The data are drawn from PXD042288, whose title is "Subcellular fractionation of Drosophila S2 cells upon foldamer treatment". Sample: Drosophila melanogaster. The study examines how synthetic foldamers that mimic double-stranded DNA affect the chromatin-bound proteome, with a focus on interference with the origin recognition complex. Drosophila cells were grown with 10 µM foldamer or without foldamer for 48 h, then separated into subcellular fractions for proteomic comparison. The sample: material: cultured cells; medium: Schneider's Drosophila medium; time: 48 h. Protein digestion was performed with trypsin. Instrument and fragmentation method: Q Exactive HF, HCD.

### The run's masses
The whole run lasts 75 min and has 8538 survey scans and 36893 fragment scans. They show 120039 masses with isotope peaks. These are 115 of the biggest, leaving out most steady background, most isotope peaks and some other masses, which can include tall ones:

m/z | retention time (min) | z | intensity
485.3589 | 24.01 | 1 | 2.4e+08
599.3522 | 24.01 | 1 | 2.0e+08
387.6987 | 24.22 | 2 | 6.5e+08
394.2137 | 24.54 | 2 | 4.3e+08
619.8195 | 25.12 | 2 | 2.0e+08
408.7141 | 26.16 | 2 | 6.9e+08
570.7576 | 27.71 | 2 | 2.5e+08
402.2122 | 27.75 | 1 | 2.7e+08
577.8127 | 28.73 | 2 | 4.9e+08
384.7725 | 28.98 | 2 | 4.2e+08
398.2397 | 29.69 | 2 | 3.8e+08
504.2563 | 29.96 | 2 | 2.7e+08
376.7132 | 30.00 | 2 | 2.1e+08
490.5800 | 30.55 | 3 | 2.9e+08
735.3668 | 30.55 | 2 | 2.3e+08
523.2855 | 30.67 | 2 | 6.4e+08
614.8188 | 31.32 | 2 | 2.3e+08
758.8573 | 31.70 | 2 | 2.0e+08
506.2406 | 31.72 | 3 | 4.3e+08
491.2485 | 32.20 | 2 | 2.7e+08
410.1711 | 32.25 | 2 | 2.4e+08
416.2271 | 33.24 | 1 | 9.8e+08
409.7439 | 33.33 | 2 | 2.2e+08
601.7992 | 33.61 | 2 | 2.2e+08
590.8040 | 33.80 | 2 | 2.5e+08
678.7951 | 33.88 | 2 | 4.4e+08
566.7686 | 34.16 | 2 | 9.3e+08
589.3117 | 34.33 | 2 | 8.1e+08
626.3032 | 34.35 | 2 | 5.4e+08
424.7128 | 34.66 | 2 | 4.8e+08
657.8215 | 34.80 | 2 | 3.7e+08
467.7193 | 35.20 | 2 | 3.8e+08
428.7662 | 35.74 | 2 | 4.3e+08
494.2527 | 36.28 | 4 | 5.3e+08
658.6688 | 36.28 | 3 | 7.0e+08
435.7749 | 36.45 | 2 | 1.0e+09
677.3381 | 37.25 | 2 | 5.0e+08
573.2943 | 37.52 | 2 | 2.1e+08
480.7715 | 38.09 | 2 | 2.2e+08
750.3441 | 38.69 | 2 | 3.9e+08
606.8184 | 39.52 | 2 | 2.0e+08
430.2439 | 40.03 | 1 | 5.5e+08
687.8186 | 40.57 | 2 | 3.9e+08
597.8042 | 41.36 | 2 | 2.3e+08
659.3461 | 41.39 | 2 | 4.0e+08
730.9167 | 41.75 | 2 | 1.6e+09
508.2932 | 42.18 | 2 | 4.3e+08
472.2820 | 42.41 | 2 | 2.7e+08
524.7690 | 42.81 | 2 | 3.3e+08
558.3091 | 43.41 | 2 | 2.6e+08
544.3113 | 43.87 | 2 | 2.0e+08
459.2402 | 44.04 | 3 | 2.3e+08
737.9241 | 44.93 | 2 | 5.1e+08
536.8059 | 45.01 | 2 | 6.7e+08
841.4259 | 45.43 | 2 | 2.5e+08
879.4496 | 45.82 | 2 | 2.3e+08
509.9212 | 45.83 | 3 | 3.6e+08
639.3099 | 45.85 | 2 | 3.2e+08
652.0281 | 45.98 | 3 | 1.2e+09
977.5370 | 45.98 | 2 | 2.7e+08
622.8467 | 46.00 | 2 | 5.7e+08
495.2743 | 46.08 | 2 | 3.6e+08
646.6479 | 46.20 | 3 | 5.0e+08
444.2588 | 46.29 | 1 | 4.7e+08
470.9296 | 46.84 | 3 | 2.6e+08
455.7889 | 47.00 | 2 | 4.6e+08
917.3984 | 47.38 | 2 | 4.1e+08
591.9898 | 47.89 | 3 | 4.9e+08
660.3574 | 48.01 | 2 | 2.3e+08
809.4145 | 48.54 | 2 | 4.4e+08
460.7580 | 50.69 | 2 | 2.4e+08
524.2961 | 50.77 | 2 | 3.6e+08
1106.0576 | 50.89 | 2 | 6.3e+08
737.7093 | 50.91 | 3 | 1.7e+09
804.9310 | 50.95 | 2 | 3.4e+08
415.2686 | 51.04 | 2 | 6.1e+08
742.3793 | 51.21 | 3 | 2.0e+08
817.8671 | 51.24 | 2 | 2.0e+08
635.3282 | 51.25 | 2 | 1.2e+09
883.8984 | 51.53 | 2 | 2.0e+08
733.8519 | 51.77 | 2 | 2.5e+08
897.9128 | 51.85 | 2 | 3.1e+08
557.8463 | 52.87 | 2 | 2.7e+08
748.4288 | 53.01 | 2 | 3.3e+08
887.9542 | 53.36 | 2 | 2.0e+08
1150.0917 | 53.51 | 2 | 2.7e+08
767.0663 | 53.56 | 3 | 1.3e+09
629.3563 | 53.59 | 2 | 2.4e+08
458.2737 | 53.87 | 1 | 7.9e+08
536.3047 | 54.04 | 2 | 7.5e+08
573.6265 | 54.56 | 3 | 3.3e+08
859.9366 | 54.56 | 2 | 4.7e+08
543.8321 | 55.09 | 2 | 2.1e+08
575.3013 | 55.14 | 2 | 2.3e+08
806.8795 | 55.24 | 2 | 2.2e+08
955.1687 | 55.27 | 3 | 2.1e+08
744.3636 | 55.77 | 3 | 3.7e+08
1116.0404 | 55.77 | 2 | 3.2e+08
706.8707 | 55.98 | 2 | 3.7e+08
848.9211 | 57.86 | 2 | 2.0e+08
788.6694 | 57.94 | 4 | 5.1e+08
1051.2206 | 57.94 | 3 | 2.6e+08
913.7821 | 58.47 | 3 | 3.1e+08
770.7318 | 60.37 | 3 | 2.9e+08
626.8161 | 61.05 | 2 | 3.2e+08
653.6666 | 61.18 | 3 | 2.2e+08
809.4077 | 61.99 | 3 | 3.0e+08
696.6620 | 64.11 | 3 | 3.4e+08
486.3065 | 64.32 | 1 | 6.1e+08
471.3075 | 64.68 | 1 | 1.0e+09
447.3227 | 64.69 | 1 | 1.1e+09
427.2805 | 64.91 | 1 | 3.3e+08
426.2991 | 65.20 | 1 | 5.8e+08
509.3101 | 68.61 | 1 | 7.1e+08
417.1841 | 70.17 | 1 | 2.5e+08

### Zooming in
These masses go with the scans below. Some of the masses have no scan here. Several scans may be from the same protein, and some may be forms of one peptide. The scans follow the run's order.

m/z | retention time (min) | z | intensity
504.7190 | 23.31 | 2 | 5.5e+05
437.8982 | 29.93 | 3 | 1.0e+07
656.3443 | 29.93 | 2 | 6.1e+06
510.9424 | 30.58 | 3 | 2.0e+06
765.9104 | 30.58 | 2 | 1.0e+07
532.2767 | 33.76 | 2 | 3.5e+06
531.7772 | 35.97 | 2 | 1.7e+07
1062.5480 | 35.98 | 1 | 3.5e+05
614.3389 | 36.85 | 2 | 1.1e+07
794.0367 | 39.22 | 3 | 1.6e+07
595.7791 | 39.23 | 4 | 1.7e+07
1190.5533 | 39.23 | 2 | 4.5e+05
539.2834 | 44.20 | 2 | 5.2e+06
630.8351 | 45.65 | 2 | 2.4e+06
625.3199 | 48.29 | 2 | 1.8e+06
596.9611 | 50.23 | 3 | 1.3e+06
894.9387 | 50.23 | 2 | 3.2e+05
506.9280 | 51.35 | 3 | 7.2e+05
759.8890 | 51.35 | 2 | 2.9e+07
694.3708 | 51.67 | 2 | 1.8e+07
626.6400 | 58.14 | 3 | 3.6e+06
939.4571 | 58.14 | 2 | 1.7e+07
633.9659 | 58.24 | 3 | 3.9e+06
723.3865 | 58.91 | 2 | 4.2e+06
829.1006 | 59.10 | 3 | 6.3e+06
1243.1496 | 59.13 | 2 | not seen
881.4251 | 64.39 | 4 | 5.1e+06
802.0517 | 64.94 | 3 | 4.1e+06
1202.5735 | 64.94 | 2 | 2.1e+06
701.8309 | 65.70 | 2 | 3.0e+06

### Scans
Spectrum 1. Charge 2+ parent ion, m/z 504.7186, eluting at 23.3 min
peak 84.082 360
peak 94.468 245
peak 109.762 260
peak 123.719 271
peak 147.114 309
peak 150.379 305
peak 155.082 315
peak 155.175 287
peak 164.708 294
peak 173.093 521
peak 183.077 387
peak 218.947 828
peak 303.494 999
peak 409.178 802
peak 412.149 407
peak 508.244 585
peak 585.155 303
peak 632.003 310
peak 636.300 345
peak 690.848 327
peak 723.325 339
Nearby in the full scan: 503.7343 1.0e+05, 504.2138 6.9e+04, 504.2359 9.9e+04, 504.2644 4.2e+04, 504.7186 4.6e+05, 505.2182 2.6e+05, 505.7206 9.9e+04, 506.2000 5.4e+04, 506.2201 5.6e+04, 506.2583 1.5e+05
Peptide: EAGDGAVTC[+58.0055]K (probable)
Source protein: Filamin-A (cher, Q9VEN1)
Fragment annotation:
y3: 409.178
y4: 508.244
a2: 173.093
b5-H2O: 412.149
b2-H2O: 183.077
immonium K-NH3: 84.082
y6: 636.300
y1: 147.114

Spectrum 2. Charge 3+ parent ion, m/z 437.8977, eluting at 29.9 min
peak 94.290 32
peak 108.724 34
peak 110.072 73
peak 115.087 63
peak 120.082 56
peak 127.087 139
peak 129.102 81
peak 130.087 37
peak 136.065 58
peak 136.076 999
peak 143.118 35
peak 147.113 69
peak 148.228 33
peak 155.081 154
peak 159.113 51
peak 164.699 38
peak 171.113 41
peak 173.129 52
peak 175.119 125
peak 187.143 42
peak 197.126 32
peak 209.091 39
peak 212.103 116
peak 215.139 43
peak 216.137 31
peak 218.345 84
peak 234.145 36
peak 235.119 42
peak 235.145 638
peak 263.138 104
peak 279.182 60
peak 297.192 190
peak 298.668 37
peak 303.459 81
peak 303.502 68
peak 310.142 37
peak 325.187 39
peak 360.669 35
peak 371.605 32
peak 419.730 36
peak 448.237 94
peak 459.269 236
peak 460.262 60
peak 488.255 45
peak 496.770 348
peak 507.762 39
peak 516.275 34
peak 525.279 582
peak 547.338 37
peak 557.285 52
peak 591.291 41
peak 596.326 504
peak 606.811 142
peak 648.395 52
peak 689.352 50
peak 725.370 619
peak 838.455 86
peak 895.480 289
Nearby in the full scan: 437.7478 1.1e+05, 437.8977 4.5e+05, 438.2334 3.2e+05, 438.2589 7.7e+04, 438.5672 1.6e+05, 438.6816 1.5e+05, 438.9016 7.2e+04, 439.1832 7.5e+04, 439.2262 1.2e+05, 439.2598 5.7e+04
Peptide: VYGPGIEHGQVR (confident)
Source protein: Filamin-A (cher, Q9VEN1)
Fragment annotation:
immonium Y: 136.076
a2: 235.145
y6: 725.370
y10 2+: 525.279
y5: 596.326
y9 2+: 496.770
y8: 895.480
y4: 459.269
internal GP: 155.081
y11 2+: 606.811
internal GP-CO: 127.087
y1: 175.119
internal GPG: 212.103
b2: 263.138
y8 2+: 448.237
y7: 838.455
immonium H: 110.072
y9-NH3 2+: 488.255
internal GI: 171.113
internal PGIEHG: 591.291
internal GPGI: 325.187
y5 2+: 298.668
y7 2+: 419.730
internal GI-CO: 143.118
y10-H2O 2+: 516.275

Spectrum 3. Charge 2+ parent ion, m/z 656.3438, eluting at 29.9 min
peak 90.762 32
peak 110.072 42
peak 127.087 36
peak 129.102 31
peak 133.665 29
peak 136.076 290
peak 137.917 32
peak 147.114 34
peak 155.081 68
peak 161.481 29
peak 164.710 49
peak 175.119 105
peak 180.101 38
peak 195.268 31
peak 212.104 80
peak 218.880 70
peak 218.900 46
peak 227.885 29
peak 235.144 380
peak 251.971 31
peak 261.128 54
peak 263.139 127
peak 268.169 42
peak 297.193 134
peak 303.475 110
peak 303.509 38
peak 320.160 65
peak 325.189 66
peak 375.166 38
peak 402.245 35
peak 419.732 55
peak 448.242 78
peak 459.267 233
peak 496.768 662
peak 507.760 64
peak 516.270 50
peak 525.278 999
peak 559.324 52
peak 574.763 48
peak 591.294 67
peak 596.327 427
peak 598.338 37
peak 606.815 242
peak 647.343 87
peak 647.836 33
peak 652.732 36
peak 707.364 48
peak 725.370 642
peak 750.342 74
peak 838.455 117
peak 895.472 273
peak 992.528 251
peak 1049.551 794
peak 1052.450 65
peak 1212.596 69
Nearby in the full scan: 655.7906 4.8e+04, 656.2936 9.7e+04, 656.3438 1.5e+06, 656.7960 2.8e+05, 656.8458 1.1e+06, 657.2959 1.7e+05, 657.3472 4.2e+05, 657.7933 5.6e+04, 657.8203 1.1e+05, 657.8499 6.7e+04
The same neutral mass as scan 2, at another charge and at about the same time. Recurring here: that scan's y6, y7, y7 2+, y8, y8 2+, y9 2+, y10 2+ and y11 2+.
Peptide: VYGPGIEHGQVR (confident)
Source protein: Filamin-A (cher, Q9VEN1)
Fragment annotation:
y10 2+: 525.278
y10: 1049.551
y9 2+: 496.768
y6: 725.370
y5: 596.327
a2: 235.144
immonium Y: 136.076
y8: 895.472
y9: 992.528
y11 2+: 606.815
y4: 459.267
b2: 263.139
y7: 838.455
y1: 175.119
precursor-H2O 2+: 647.343
internal GPG: 212.104
y8 2+: 448.242
internal GP: 155.081
internal GPGI: 325.189
b3: 320.160
y7 2+: 419.732
y10-H2O 2+: 516.270
y6-H2O: 707.364
immonium H: 110.072
internal YGPG: 375.166
internal GP-CO: 127.087
y3: 402.245
precursor-NH3 2+: 647.836

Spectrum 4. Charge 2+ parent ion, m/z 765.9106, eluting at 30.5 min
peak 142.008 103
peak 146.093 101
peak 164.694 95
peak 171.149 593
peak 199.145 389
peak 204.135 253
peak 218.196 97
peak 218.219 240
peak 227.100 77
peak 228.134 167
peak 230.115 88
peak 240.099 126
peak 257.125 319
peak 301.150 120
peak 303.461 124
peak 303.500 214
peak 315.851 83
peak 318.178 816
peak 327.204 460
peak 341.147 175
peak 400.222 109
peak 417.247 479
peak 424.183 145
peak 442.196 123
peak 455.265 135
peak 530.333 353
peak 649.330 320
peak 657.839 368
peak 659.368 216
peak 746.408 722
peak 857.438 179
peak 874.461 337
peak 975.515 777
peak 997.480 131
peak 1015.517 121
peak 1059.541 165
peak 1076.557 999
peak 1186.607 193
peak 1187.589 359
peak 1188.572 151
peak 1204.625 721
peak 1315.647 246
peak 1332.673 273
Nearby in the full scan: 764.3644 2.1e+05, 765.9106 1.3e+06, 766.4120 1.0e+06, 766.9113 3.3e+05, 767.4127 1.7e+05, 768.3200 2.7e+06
Peptide: VVQQTTQSELVNGK (confident)
Source protein: Filamin-A (cher, Q9VEN1)
Fragment annotation:
y10: 1076.557
y3: 318.178
y9: 975.515
y7: 746.408
y11: 1204.625
a2: 171.149
y4: 417.247
b3: 327.204
b2: 199.145
y12-H2O 2+: 657.839
y11-NH3: 1187.589
y5: 530.333
y8: 874.461
internal QQ: 257.125
y12: 1332.673
y2: 204.135
y12-NH3: 1315.647
y6: 659.368
y11-H2O: 1186.607
y8-NH3: 857.438
internal VQ: 228.134
y10-NH3: 1059.541
b4: 455.265
y3-NH3: 301.150
y4-NH3: 400.222
internal QT: 230.115

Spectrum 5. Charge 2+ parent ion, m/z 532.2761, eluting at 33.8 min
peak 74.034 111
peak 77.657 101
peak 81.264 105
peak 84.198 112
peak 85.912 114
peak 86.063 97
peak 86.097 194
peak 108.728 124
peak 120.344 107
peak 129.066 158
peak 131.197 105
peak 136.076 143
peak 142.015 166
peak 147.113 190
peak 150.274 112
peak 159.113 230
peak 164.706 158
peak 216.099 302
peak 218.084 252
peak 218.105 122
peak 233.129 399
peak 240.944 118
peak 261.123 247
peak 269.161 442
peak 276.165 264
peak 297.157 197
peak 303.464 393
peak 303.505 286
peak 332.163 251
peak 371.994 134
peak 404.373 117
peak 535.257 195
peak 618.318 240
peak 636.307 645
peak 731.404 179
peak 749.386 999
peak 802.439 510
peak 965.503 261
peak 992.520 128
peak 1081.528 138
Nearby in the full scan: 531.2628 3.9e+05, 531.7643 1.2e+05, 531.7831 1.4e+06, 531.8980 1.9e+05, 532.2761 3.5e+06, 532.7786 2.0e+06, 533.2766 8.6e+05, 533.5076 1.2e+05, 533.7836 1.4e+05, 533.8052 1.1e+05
Peptide: AGSVLTC[+58.0055]QVK (probable)
Source protein: Filamin-A (cher, Q9VEN1)
Fragment annotation:
y6: 749.386
y5: 636.307
b3: 216.099
b4-H2O: 297.157
y4: 535.257
immonium L/I: 86.097
y1: 147.113
b2: 129.066
y9: 992.520

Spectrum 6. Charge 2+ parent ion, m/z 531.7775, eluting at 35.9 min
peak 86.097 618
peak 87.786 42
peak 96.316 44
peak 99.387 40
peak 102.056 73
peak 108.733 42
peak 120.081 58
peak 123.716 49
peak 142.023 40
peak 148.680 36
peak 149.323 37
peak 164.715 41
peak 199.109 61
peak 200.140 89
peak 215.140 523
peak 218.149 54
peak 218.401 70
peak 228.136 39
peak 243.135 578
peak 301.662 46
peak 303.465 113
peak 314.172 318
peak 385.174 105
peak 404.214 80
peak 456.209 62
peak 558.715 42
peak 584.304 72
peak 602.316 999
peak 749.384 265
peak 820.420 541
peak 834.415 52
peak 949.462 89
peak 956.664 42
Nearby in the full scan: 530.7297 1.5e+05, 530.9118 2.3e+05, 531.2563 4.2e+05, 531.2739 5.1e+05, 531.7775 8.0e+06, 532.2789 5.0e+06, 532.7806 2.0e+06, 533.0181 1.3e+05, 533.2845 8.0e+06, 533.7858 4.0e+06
Peptide: LEAFPTGEAK (confident)
Source protein: Filamin-A (cher, Q9VEN1)
Fragment annotation:
y6: 602.316
immonium L/I: 86.097
b2: 243.135
y8: 820.420
a2: 215.140
b3: 314.172
y7: 749.384
internal PTGE: 385.174
y9: 949.462
y2-H2O: 200.140
y4: 404.214
immonium E: 102.056
y6-H2O: 584.304
internal PTGEA: 456.209
internal PT: 199.109
immonium F: 120.081
y2: 218.149
y6 2+: 301.662

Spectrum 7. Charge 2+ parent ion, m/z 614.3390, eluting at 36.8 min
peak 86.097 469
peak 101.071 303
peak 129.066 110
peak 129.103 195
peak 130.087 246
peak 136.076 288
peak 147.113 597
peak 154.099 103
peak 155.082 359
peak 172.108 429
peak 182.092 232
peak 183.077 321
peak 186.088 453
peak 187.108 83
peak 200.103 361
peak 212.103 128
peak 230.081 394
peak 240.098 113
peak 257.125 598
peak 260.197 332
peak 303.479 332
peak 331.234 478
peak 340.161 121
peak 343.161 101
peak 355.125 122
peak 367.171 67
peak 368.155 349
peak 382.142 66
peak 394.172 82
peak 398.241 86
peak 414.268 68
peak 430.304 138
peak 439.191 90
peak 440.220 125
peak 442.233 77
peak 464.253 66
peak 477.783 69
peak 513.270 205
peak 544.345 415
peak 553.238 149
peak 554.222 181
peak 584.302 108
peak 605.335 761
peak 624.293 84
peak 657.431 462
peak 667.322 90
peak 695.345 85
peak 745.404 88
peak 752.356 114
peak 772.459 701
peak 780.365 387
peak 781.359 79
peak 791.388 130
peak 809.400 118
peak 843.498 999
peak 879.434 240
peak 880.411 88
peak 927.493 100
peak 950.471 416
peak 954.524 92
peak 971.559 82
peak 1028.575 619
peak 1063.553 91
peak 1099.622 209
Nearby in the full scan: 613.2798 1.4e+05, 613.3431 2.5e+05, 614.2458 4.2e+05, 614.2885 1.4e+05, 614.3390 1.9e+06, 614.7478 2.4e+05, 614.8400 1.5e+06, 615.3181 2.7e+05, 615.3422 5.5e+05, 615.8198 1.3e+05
Peptide: QAGQADINVAIK (confident)
Source protein: Filamin-A (cher, Q9VEN1)
Fragment annotation:
y8: 843.498
precursor-H2O 2+: 605.335
y7: 772.459
y10: 1028.575
b3: 257.125
y1: 147.113
y3: 331.234
immonium L/I: 86.097
y6: 657.431
internal GQ: 186.088
a2: 172.108
b10-H2O: 950.471
y5: 544.345
b8-H2O: 780.365
b2: 200.103
b4-NH3: 368.155
y2: 260.197
b2-NH3: 183.077
a1: 101.071
y1-NH3: 130.087
b9-H2O: 879.434
b2-H2O: 182.092
y11: 1099.622
y1-H2O: 129.103
b6-NH3: 554.222
b6-H2O: 553.238
y4: 430.304
b3-NH3: 240.098
internal AG: 129.066
internal DIN: 343.161
y9-NH3: 954.524
b11-H2O: 1063.553
b5-NH3: 439.191
b9-NH3: 880.411
internal INVA: 398.241
y9: 971.559
internal DINV: 442.233
b4-H2O: 367.171

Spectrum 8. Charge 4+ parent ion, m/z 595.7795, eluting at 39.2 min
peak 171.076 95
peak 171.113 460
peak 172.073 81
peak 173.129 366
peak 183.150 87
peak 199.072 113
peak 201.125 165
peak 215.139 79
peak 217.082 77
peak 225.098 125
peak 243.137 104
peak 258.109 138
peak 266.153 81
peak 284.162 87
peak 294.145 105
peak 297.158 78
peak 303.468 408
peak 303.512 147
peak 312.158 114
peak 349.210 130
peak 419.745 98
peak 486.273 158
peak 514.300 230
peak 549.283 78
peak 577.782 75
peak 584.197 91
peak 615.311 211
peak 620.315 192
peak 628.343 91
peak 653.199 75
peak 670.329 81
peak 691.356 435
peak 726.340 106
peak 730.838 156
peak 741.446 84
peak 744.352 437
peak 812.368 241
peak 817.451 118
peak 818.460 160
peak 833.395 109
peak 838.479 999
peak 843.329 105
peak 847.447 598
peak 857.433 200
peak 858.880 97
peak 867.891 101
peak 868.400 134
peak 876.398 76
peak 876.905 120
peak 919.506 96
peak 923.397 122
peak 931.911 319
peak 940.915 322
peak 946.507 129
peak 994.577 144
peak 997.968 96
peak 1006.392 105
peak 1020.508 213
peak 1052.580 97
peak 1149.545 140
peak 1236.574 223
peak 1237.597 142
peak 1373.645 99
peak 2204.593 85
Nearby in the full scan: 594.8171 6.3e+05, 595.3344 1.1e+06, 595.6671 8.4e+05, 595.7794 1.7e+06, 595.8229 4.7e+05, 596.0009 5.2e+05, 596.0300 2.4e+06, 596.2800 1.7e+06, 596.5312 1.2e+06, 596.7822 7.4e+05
Peptide: AVESIEQYSHSEYIEEHTTK (confident)
Source protein: Filamin-A (cher, Q9VEN1)
Fragment annotation:
b2: 171.113
y6: 744.352
y15 2+: 940.915
y15-H2O 2+: 931.911
y13 2+: 812.368
y10: 1236.574
y8: 1020.508
y5: 615.311
y7: 857.433
y4: 486.273
y12 2+: 730.838
y9: 1149.545
y14-NH3 2+ iso1: 868.400
y3: 349.210
y14 2+ iso1: 876.905
y6-H2O: 726.340
y14-NH3 2+: 867.891
y11: 1373.645
y14 2+: 876.398

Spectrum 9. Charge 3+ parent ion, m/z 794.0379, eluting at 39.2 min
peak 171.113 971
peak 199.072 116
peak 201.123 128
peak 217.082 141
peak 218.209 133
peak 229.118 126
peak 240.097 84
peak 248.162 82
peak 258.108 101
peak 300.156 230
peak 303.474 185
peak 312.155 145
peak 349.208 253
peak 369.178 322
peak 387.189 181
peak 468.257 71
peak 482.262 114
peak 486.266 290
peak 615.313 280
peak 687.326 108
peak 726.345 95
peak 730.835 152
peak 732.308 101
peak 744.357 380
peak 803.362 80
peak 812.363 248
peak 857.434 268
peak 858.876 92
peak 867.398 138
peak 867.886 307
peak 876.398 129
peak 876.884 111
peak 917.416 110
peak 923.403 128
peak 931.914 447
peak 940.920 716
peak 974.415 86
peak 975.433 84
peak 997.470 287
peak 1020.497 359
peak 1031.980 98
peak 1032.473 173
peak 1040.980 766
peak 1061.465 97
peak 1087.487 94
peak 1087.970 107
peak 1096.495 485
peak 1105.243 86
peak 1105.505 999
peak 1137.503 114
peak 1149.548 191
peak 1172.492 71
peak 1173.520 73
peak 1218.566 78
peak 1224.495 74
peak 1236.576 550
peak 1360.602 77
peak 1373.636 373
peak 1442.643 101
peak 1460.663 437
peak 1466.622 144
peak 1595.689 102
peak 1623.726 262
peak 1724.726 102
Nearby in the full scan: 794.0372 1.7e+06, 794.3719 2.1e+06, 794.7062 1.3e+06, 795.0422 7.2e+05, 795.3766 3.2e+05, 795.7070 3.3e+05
Same neutral mass as scan 8, in a different charge state and at about the same time. Recurring here: scan 8's y8, y9, y10, y11, y12 2+, y13 2+, y14 2+ and y15 2+.
Peptide: AVESIEQYSHSEYIEEHTTK (confident)
Source protein: Filamin-A (cher, Q9VEN1)
Fragment annotation:
y18 2+: 1105.505
b2: 171.113
y17 2+: 1040.980
y15 2+: 940.920
y10: 1236.576
y18-H2O 2+: 1096.495
y15-H2O 2+: 931.914
y12: 1460.663
y6: 744.357
y11: 1373.636
y8: 1020.497
b4-H2O: 369.178
y14-NH3 2+: 867.886
y4: 486.266
y16 2+: 997.470
y5: 615.313
y7: 857.434
y13: 1623.726
y3: 349.208
y13 2+: 812.363
b3: 300.156
y9: 1149.548
b4: 387.189
y17-NH3 2+: 1032.473
y12 2+: 730.835
internal ES: 217.082
y14-H2O 2+: 867.398
y14 2+: 876.398
internal SI: 201.123
internal VE: 229.118
internal ES-H2O: 199.072
b5-H2O: 482.262
y11 2+: 687.326
internal EQ: 258.108
y12-H2O: 1442.643
y17-H2O 2+: 1031.980
y6-H2O: 726.345
internal EQ-H2O: 240.097
y2: 248.162
y13-H2O 2+: 803.362
y10-H2O: 1218.566
b12: 1360.602
y4-H2O: 468.257

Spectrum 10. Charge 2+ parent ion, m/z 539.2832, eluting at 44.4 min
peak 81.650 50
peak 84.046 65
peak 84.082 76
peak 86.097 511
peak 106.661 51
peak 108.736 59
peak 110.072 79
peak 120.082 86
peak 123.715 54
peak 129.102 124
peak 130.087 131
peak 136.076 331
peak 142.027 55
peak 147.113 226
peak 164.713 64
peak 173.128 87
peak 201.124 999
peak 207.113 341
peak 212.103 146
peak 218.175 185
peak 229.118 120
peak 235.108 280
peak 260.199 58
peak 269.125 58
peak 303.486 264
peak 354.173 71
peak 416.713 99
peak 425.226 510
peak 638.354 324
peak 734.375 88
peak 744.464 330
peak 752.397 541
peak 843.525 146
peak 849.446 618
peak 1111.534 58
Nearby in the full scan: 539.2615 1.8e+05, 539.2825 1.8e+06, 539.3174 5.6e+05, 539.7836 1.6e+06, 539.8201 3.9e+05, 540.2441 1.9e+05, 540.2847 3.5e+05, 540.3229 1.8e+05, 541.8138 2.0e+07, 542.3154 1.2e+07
Peptide: DIPNGSFSIK (confident)
Source protein: Filamin-A (cher, Q9VEN1)
Fragment annotation:
a2: 201.124
y8: 849.446
y7: 752.397
immonium L/I: 86.097
y8 2+: 425.226
internal SF-CO: 207.113
y6: 638.354
internal SF: 235.108
y1: 147.113
internal PN: 212.103
y1-NH3: 130.087
y1-H2O: 129.102
b2: 229.118
y8-NH3 2+: 416.713
y7-H2O: 734.375
immonium F: 120.082
immonium K-NH3: 84.082
y2: 260.199
internal PNG: 269.125

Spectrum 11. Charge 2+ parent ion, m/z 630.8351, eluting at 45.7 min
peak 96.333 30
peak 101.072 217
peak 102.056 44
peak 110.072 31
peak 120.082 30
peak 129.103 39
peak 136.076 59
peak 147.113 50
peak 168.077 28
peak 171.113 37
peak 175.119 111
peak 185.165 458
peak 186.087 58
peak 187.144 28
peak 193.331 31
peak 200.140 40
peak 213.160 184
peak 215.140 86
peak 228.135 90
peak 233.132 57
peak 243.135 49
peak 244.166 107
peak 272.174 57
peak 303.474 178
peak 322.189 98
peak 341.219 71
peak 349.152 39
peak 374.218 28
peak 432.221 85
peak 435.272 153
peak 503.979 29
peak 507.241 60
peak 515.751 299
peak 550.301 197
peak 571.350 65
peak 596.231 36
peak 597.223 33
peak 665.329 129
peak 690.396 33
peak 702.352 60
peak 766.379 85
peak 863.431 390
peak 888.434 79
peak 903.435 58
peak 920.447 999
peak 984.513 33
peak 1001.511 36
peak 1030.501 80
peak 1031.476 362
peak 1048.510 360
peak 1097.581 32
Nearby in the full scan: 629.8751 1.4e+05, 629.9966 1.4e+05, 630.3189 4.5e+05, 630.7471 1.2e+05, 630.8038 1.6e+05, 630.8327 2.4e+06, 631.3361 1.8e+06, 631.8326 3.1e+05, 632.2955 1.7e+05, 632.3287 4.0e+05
Peptide: IVQGPTDDIFR (confident)
Source protein: Filamin-A (cher, Q9VEN1)
Fragment annotation:
y8: 920.447
a2: 185.165
y7: 863.431
y9-NH3: 1031.476
y9: 1048.510
y9-H2O 2+: 515.751
immonium Q: 101.072
y4: 550.301
b2: 213.160
y3: 435.272
y5: 665.329
y1: 175.119
y2: 322.189
internal VQ: 228.135
y6: 766.379
y7 2+: 432.221
y9-H2O: 1030.501
b3: 341.219
internal QG: 186.087
internal VQ-CO: 200.140
immonium F: 120.082

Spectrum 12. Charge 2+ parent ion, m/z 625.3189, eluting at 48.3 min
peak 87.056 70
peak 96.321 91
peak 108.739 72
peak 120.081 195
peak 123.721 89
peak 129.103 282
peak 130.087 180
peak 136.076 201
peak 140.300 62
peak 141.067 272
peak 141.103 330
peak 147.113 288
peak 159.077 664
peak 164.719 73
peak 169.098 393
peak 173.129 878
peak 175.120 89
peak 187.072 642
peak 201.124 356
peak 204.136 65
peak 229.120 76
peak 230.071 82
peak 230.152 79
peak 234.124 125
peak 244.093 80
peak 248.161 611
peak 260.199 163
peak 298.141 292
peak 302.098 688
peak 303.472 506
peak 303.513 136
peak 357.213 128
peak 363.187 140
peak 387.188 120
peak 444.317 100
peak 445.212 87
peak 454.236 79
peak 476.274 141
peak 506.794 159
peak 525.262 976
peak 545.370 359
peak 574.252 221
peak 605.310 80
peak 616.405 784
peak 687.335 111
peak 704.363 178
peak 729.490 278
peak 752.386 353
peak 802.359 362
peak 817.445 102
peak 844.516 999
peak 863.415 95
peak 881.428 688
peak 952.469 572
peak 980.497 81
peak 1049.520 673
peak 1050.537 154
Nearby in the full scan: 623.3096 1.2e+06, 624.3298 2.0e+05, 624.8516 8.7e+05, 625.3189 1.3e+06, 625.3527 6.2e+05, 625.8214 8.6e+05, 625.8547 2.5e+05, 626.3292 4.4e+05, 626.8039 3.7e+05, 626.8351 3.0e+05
Peptide: SLPAEFEIDTK (confident)
Source protein: Filamin-A (cher, Q9VEN1)
Fragment annotation:
y9 2+: 525.262
a2: 173.129
y7: 881.428
y9: 1049.520
y2: 248.161
y8: 952.469
b2: 201.124
y6: 752.386
internal PAE: 298.141
y1: 147.113
y1-H2O: 129.103
internal PAEFE: 574.252
immonium F: 120.081
y1-NH3: 130.087
y4: 476.274
y3: 363.187
internal PAEFEI: 687.335
y7-H2O: 863.415
internal PAEF: 445.212
y5: 605.310
y2-H2O: 230.152

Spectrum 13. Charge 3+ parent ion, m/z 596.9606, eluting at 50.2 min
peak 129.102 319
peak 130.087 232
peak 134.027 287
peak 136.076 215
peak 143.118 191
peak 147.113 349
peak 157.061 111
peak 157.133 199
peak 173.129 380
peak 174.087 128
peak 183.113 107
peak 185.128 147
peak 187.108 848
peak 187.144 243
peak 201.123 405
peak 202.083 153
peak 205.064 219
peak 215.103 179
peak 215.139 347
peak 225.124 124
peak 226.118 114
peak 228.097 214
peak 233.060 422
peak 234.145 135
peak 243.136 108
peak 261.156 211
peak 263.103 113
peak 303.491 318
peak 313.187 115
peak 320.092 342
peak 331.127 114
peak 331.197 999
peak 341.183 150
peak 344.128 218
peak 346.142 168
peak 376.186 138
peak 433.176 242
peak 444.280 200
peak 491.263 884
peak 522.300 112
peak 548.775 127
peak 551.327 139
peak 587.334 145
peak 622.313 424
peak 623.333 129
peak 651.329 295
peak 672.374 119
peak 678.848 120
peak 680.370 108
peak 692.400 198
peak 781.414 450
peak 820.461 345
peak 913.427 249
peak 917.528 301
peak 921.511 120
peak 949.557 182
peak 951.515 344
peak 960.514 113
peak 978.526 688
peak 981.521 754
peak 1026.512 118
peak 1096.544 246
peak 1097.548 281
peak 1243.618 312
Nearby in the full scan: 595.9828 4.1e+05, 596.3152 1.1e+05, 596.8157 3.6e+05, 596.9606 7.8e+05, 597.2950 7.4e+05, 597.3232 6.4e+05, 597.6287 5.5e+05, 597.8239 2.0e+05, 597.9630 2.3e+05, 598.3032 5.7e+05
Peptide: LSC[+58.0055]AIFDPM[+15.9949]GHVLPSK (probable)
Source protein: Filamin-A (cher, Q9VEN1)
Fragment annotation:
y3: 331.197
y9 2+: 491.263
y9: 981.521
y11 2+: 622.313
b2: 201.123
a2: 173.129
y1: 147.113
internal SC[+58.0055]A: 320.092
y1-H2O: 129.102
y11: 1243.618
internal PM[+15.9949]GHVL: 651.329
y10 iso1: 1097.548
y10: 1096.544
b4: 433.176
y1-NH3: 130.087
b3-H2O: 344.128
y4: 444.280
internal C[+58.0055]AI: 346.142
internal IFD: 376.186
y2: 234.145
y10 2+: 548.775
y12 2+: 678.848
y3-H2O: 313.187
b2-H2O: 183.113

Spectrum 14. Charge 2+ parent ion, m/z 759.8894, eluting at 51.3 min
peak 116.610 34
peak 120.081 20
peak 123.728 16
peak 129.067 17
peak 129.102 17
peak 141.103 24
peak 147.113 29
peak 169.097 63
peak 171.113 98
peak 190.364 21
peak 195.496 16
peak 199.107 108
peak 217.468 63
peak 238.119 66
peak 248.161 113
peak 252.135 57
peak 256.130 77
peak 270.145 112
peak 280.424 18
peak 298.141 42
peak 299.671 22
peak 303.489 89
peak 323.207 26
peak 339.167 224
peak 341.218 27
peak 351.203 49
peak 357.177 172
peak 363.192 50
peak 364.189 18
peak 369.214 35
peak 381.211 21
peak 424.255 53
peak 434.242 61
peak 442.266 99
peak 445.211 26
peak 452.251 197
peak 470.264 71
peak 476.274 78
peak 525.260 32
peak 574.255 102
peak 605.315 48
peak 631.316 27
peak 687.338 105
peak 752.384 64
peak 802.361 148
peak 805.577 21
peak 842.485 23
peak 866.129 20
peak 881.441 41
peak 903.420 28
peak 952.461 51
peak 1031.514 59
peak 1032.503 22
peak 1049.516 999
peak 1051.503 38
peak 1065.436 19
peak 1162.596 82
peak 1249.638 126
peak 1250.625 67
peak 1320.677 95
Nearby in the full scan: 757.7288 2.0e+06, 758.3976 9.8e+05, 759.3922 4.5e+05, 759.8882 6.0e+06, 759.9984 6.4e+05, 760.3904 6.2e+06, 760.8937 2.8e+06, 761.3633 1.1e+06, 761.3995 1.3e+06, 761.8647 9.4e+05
Compared with scan 12, the neutral mass is about 269.14 Da heavier. Recurring here: that scan's y3, y4, y5, y6, y7, y8, y9 and y9 2+. Moved by the same mass: that scan's b2 to 470.264 (b5 here).
Peptide: TPASLPAEFEIDTK (confident)
Source protein: Filamin-A (cher, Q9VEN1)
Fragment annotation:
y9: 1049.516
b4-H2O: 339.167
b5-H2O: 452.251
b4: 357.177
y11: 1249.638
y2: 248.161
b3: 270.145
b2: 199.107
internal PAEFEI: 687.338
internal PAEFE: 574.255
a5: 442.266
a2: 171.113
y12: 1320.677
y10: 1162.596
y4: 476.274
internal PAS: 256.130
b5: 470.264
internal PAS-H2O: 238.119
y6: 752.384
internal PA: 169.097
y9-H2O: 1031.514
b3-H2O: 252.135
y8: 952.461
y3: 363.192
y5: 605.315
internal PAE: 298.141
y7: 881.441
internal PASL: 369.214
y9 2+: 525.260
y1: 147.113
internal PAEF: 445.211
internal PA-CO: 141.103
y9-NH3: 1032.503
immonium F: 120.081
y1-H2O: 129.102

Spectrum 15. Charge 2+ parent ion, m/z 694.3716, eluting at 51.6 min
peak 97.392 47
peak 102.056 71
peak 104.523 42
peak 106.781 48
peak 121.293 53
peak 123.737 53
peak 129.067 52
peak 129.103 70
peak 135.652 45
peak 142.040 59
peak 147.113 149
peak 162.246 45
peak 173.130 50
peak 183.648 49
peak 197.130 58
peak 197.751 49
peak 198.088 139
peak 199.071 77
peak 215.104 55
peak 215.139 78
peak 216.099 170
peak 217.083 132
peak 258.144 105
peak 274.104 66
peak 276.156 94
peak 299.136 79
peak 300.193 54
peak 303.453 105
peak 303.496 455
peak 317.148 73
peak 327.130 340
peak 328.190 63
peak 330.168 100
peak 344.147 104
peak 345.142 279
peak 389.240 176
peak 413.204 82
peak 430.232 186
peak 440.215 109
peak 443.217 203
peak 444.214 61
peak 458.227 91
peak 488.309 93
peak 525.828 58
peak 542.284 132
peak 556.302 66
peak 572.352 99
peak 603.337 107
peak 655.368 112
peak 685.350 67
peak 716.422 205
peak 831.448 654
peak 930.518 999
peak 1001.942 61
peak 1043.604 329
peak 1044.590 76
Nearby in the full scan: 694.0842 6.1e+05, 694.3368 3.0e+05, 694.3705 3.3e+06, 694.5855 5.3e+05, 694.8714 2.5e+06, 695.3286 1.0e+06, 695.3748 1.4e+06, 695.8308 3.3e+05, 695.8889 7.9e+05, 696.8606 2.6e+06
Peptide: AGSEIVDIDVIEK (confident)
Source protein: Filamin-A (cher, Q9VEN1)
Fragment annotation:
y8: 930.518
y7: 831.448
b4-H2O: 327.130
y9: 1043.604
b4: 345.142
y6: 716.422
internal VDID: 443.217
a5: 430.232
y3: 389.240
b3: 216.099
y1: 147.113
b3-H2O: 198.088
internal SE: 217.083
b5-H2O: 440.215
y5: 603.337
y2-H2O: 258.144
internal DID: 344.147
internal SEI: 330.168
y2: 276.156
y4: 488.309
b5: 458.227
internal SE-H2O: 199.071
a4: 317.148
immonium E: 102.056
y1-H2O: 129.103
internal GSE: 274.104
internal IVD: 328.190
internal VD: 215.104
b2: 129.067

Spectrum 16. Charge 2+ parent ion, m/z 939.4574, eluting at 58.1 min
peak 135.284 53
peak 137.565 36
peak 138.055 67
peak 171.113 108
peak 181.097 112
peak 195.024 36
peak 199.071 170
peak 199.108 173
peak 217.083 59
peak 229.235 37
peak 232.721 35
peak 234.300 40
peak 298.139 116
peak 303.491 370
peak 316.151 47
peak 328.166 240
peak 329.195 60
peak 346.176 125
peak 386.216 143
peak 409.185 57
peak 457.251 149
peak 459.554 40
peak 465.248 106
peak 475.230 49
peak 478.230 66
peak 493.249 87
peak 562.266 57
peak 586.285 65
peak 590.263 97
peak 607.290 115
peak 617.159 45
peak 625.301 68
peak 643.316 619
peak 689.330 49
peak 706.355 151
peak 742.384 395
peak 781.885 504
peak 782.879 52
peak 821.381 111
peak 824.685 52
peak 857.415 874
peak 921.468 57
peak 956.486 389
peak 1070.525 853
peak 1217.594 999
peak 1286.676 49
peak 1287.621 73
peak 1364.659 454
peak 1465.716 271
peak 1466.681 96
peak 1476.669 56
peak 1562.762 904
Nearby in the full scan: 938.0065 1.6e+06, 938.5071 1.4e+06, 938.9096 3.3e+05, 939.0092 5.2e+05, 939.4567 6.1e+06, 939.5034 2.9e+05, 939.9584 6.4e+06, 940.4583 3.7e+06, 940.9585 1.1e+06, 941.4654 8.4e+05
Peptide: ESVPTFFNVDVGEAGPGR (confident)
Source protein: Filamin-A (cher, Q9VEN1)
Fragment annotation:
y12: 1217.594
y15: 1562.762
y9: 857.415
y11: 1070.525
y7: 643.316
y15 2+: 781.885
y13: 1364.659
y8: 742.384
y10: 956.486
y14: 1465.716
internal PTF-H2O: 328.166
internal PT: 199.108
b2-H2O: 199.071
internal PTFFNV: 706.355
y5: 457.251
y4: 386.216
internal PTF: 346.176
b3-H2O: 298.139
internal PTFFN: 607.290
internal PT-H2O: 181.097
internal PT-CO: 171.113
internal PTFF: 493.249
y7-H2O: 625.301
y6: 586.285
y3: 329.195
b2: 217.083
internal FFN: 409.185
b3: 316.151

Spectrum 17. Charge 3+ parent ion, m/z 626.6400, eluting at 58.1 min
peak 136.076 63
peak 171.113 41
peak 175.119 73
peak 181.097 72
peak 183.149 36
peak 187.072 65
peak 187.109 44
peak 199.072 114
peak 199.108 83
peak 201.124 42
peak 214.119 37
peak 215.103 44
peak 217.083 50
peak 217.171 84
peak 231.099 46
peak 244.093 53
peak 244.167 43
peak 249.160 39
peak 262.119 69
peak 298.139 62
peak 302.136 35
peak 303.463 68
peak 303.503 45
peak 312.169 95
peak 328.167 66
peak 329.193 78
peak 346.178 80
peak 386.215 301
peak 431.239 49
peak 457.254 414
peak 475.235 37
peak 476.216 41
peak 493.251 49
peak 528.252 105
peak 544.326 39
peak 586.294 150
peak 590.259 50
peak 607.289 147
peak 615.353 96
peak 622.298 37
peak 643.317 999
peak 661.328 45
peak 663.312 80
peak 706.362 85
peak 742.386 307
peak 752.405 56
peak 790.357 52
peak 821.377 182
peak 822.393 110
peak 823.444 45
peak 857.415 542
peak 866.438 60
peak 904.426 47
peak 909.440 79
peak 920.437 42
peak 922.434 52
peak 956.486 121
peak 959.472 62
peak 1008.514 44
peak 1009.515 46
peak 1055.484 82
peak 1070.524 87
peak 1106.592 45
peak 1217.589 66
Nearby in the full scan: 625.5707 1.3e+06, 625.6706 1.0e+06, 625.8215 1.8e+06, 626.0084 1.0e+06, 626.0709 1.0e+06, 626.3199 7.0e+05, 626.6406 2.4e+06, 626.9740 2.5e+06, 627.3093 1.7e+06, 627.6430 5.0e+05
Same neutral mass as scan 16, at another charge and at about the same time. Shared peaks include scan 16's y5, y6, y7, y8, y9, y10, y11 and y12.
Peptide: ESVPTFFNVDVGEAGPGR (confident)
Source protein: Filamin-A (cher, Q9VEN1)
Fragment annotation:
y7: 643.317
y9: 857.415
y5: 457.254
y8: 742.386
y4: 386.215
y6: 586.294
internal PTFFN: 607.289
y10: 956.486
b2-H2O: 199.072
y3-NH3: 312.169
y11: 1070.524
internal PTFFNV: 706.362
internal PT: 199.108
internal PTF: 346.178
y3: 329.193
y1: 175.119
internal PT-H2O: 181.097
internal FN: 262.119
y12: 1217.589
internal PTF-H2O: 328.167
internal GE: 187.072
b3-H2O: 298.139
b8: 922.434
b2: 217.083
b8-H2O: 904.426
b6: 661.328
internal VD: 215.103
internal SV: 187.109
internal PT-CO: 171.113
internal FNVD: 476.216
internal NV: 214.119

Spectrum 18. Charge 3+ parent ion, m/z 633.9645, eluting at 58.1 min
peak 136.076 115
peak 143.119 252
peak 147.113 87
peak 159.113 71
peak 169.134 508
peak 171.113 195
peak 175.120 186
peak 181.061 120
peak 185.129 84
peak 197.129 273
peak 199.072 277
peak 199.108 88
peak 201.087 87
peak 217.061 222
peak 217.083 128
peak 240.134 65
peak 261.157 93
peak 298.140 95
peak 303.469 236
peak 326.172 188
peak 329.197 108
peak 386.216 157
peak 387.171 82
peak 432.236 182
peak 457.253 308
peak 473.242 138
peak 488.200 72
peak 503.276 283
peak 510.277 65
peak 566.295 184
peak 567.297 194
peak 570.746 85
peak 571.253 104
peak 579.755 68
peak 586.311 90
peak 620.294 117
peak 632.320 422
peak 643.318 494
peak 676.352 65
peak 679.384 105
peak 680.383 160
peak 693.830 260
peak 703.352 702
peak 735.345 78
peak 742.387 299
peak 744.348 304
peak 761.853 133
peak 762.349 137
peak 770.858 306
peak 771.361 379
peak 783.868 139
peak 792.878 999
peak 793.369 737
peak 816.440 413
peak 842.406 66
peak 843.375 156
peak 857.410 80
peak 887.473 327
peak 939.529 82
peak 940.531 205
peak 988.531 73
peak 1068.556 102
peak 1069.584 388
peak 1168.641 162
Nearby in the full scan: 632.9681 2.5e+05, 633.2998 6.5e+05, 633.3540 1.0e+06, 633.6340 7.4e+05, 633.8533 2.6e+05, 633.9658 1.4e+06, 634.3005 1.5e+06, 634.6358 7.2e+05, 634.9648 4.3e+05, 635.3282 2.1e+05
Compared with scan 16, this peptide measures about 21.97 Da heavier. The peaks in common include that scan's b2, y3, y4, y5, y7 and y8. Shifted by that mass, divided by the ion's charge: scan 16's y15 2+ to 792.878.
Peptide: ESVPTFFNVDVGEAGPGR with a sodium ion in place of a proton (+21.982 Da); the site is not settled (probable)
Source protein: Filamin-A (cher, Q9VEN1)
Fragment annotation:
y15 2+: 792.878
y7: 643.318
y5: 457.253
y14 2+: 744.348
y8: 742.387
b2-H2O: 199.072
y13 2+: 693.830
y1: 175.120
y4: 386.216
y15-H2O 2+: 783.868
b2: 217.083
y12 2+: 620.294
y3: 329.197
b3-H2O: 298.140
y14-H2O 2+: 735.345
y16 2+: 842.406

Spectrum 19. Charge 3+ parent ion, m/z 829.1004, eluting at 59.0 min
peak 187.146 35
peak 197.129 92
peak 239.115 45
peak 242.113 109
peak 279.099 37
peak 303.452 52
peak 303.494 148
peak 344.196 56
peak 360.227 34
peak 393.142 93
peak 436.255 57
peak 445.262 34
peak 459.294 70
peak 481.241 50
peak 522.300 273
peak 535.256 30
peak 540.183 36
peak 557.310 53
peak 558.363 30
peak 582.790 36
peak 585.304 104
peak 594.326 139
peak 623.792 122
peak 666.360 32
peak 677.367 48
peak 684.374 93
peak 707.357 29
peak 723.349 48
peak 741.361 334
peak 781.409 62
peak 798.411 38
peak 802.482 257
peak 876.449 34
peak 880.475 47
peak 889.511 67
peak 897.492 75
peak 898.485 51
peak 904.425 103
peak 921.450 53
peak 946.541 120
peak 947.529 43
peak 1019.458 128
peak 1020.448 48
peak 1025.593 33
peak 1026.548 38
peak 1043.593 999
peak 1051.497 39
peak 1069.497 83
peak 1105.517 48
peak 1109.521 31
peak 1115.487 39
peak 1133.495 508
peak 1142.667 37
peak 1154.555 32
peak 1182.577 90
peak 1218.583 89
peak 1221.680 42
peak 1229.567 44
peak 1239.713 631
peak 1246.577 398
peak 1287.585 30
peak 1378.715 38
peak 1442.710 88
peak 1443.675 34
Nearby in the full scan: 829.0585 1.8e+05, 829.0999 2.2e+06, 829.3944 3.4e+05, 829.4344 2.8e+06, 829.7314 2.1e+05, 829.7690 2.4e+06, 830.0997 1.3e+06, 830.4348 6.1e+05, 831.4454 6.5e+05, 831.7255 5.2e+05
Peptide: HTIELM[Oxidation]YDNIPVPGSPFVVNVK (confident)
Source protein: Filamin-A (cher, Q9VEN1)
Fragment annotation:
y10: 1043.593
y12: 1239.713
b9: 1133.495
b10: 1246.577
b6: 741.361
y10 2+: 522.300
y7: 802.482
b5: 594.326
b8: 1019.458
b10 2+: 623.792
y9: 946.541
internal PGS: 242.113
internal PGSPFV: 585.304
b7: 904.425
internal YDN: 393.142
internal PV: 197.129
b10-CH4SO: 1182.577
a10: 1218.583
b12: 1442.710
b9-CH4SO: 1069.497
y4: 459.294
y8: 889.511
y8-H2O 2+: 436.255
internal PFV: 344.196
internal PFVVN: 557.310
b4: 481.241
b6-CH4SO: 677.367
b6-H2O: 723.349
b2: 239.115
b10-NH3: 1229.567
b9-H2O: 1115.487
y11: 1142.667
internal YD: 279.099
y8 2+: 445.262
y3: 360.227
y5: 558.363

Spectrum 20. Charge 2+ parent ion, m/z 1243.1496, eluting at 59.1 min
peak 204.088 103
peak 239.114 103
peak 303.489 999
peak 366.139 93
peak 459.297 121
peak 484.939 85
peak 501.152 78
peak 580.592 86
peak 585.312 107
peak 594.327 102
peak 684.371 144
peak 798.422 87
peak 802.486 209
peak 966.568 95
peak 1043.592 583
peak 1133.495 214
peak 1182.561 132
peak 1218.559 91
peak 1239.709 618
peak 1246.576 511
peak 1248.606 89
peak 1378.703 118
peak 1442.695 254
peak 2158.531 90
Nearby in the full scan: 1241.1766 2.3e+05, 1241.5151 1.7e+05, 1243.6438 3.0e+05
The same neutral mass as scan 19, in a different charge state and at about the same time. The peaks in common include that scan's b5, b9, b10, b12, y4, y7, y10 and y12.
Peptide: HTIELM[Oxidation]YDNIPVPGSPFVVNVK (probable)
Source protein: Filamin-A (cher, Q9VEN1)
Fragment annotation:
y12: 1239.709
y10: 1043.592
b10: 1246.576
b12: 1442.695
b9: 1133.495
y7: 802.486
y4: 459.297
b12-CH4SO: 1378.703
b2: 239.114
b5: 594.327

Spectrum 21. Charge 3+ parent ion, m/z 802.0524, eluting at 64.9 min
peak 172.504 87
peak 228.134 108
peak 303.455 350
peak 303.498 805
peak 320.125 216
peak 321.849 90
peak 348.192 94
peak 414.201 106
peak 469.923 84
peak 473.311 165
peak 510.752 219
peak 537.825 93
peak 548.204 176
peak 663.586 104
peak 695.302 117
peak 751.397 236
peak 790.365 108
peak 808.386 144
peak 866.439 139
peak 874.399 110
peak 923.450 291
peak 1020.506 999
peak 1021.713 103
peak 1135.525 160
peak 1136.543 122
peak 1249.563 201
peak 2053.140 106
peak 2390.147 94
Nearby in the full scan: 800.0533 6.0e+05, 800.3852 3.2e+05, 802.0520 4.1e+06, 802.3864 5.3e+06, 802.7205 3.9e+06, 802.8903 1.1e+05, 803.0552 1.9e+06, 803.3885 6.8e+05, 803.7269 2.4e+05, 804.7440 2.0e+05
Peptide: DGFFDILYALNDPGDYDINVK (confident)
Source protein: Filamin-A (cher, Q9VEN1)
Fragment annotation:
y9: 1020.506
y8: 923.450
y6: 751.397
y9 2+: 510.752
b3: 320.125
y11: 1249.563
y4: 473.311
y10: 1135.525
b7: 808.386
y7: 866.439
y20-NH3 2+: 1136.543
b6: 695.302
internal LN: 228.134
b7-H2O: 790.365
internal ALND: 414.201
internal LYA: 348.192

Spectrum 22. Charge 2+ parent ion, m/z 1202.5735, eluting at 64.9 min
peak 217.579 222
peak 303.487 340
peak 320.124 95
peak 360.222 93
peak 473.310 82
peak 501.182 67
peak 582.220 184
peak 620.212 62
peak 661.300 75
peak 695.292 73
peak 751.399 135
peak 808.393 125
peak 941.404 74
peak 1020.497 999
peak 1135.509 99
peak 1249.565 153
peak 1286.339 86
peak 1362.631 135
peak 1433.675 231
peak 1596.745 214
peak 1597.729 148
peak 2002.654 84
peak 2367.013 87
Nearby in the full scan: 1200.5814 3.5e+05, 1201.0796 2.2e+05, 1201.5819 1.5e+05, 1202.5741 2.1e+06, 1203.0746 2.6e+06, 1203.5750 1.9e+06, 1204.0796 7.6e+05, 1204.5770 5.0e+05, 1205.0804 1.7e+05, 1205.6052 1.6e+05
The same neutral mass as scan 21, in a different charge state and at about the same time. Recurring here: that scan's b3, b6, b7, y4, y6, y9, y10 and y11.
Peptide: DGFFDILYALNDPGDYDINVK (confident)
Source protein: Filamin-A (cher, Q9VEN1)
Fragment annotation:
y9: 1020.497
y13: 1433.675
y14: 1596.745
b5: 582.220
y11: 1249.565
y12: 1362.631
y6: 751.399
b7: 808.393
y10: 1135.509
b3: 320.124
y3: 360.222
y4: 473.310
b6: 695.292

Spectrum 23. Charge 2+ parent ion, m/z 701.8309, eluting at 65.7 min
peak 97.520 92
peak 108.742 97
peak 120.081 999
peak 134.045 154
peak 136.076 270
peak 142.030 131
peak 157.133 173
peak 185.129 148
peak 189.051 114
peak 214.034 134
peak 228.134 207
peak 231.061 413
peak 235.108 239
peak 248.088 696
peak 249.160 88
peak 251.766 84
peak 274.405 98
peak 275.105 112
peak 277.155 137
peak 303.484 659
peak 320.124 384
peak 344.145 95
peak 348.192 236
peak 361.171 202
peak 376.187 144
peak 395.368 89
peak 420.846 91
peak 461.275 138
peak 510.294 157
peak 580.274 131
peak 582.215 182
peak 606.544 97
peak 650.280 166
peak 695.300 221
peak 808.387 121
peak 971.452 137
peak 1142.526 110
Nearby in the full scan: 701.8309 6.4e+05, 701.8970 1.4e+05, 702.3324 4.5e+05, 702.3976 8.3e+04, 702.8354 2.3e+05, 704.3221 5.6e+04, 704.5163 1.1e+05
Relative to scan 22, the neutral mass is about 1001.49 Da lighter. Shared peaks include that scan's b3, b5, b6 and b7.
Peptide: DGFFDILYALND (confident)
Source protein: Filamin-A (cher, Q9VEN1)
Fragment annotation:
immonium F: 120.081
y2: 248.088
y2-NH3: 231.061
b3: 320.124
immonium Y: 136.076
internal YA: 235.108
internal LYA: 348.192
b6: 695.300
internal LN: 228.134
y3: 361.171
b5: 582.215
internal AL-CO: 157.133
y1: 134.045
internal AL: 185.129
internal FDI: 376.187
internal ILYA: 461.275
internal LY: 277.155
b8: 971.452
b7: 808.387
y3-NH3: 344.145
internal LY-CO: 249.160

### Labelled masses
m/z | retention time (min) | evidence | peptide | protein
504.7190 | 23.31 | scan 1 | EAGDGAVTC[+58.0055]K | cher
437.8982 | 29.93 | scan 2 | VYGPGIEHGQVR | cher
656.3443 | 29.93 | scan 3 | VYGPGIEHGQVR | cher
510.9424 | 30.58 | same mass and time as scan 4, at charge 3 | VVQQTTQSELVNGK | cher
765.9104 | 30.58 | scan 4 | VVQQTTQSELVNGK | cher
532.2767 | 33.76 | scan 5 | AGSVLTC[+58.0055]QVK | cher
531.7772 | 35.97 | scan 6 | LEAFPTGEAK | cher
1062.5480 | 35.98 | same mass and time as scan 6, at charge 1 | LEAFPTGEAK | cher
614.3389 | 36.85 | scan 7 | QAGQADINVAIK | cher
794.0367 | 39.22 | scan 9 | AVESIEQYSHSEYIEEHTTK | cher
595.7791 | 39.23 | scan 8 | AVESIEQYSHSEYIEEHTTK | cher
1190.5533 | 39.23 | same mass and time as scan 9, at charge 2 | AVESIEQYSHSEYIEEHTTK | cher
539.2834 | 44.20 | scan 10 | DIPNGSFSIK | cher
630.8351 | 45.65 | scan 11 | IVQGPTDDIFR | cher
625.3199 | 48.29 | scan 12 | SLPAEFEIDTK | cher
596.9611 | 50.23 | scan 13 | LSC[+58.0055]AIFDPM[+15.9949]GHVLPSK | cher
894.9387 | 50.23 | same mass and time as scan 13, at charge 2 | LSC[+58.0055]AIFDPM[+15.9949]GHVLPSK | cher
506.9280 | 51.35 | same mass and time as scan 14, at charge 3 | TPASLPAEFEIDTK | cher
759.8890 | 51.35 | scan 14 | TPASLPAEFEIDTK | cher
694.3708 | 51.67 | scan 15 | AGSEIVDIDVIEK | cher
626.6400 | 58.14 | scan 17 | ESVPTFFNVDVGEAGPGR | cher
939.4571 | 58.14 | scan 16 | ESVPTFFNVDVGEAGPGR | cher
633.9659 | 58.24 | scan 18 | ESVPTFFNVDVGEAGPGR plus a sodium ion in place of a proton (+21.982 Da), site not determined | cher
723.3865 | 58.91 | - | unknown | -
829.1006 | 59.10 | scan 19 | HTIELM[Oxidation]YDNIPVPGSPFVVNVK | cher
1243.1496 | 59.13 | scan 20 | HTIELM[Oxidation]YDNIPVPGSPFVVNVK | cher
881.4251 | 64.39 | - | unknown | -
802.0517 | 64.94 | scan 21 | DGFFDILYALNDPGDYDINVK | cher
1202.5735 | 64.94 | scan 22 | DGFFDILYALNDPGDYDINVK | cher
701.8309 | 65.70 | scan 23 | DGFFDILYALND | cher

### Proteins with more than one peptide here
- Scans 1, 2, 3, 4, 5, 6, 7, 8, 9, 10, 11, 12, 13, 14, 15, 16, 17, 18, 19, 20, 21, 22 and 23: 17 peptides of Filamin-A (cher, Q9VEN1). These scans cover residues 872-898, 909-930, 1033-1062, 1097-1106, 1141-1166, 1215-1224, 1250-1259, 1264-1297 and 1302-1345 of its 2210 residues.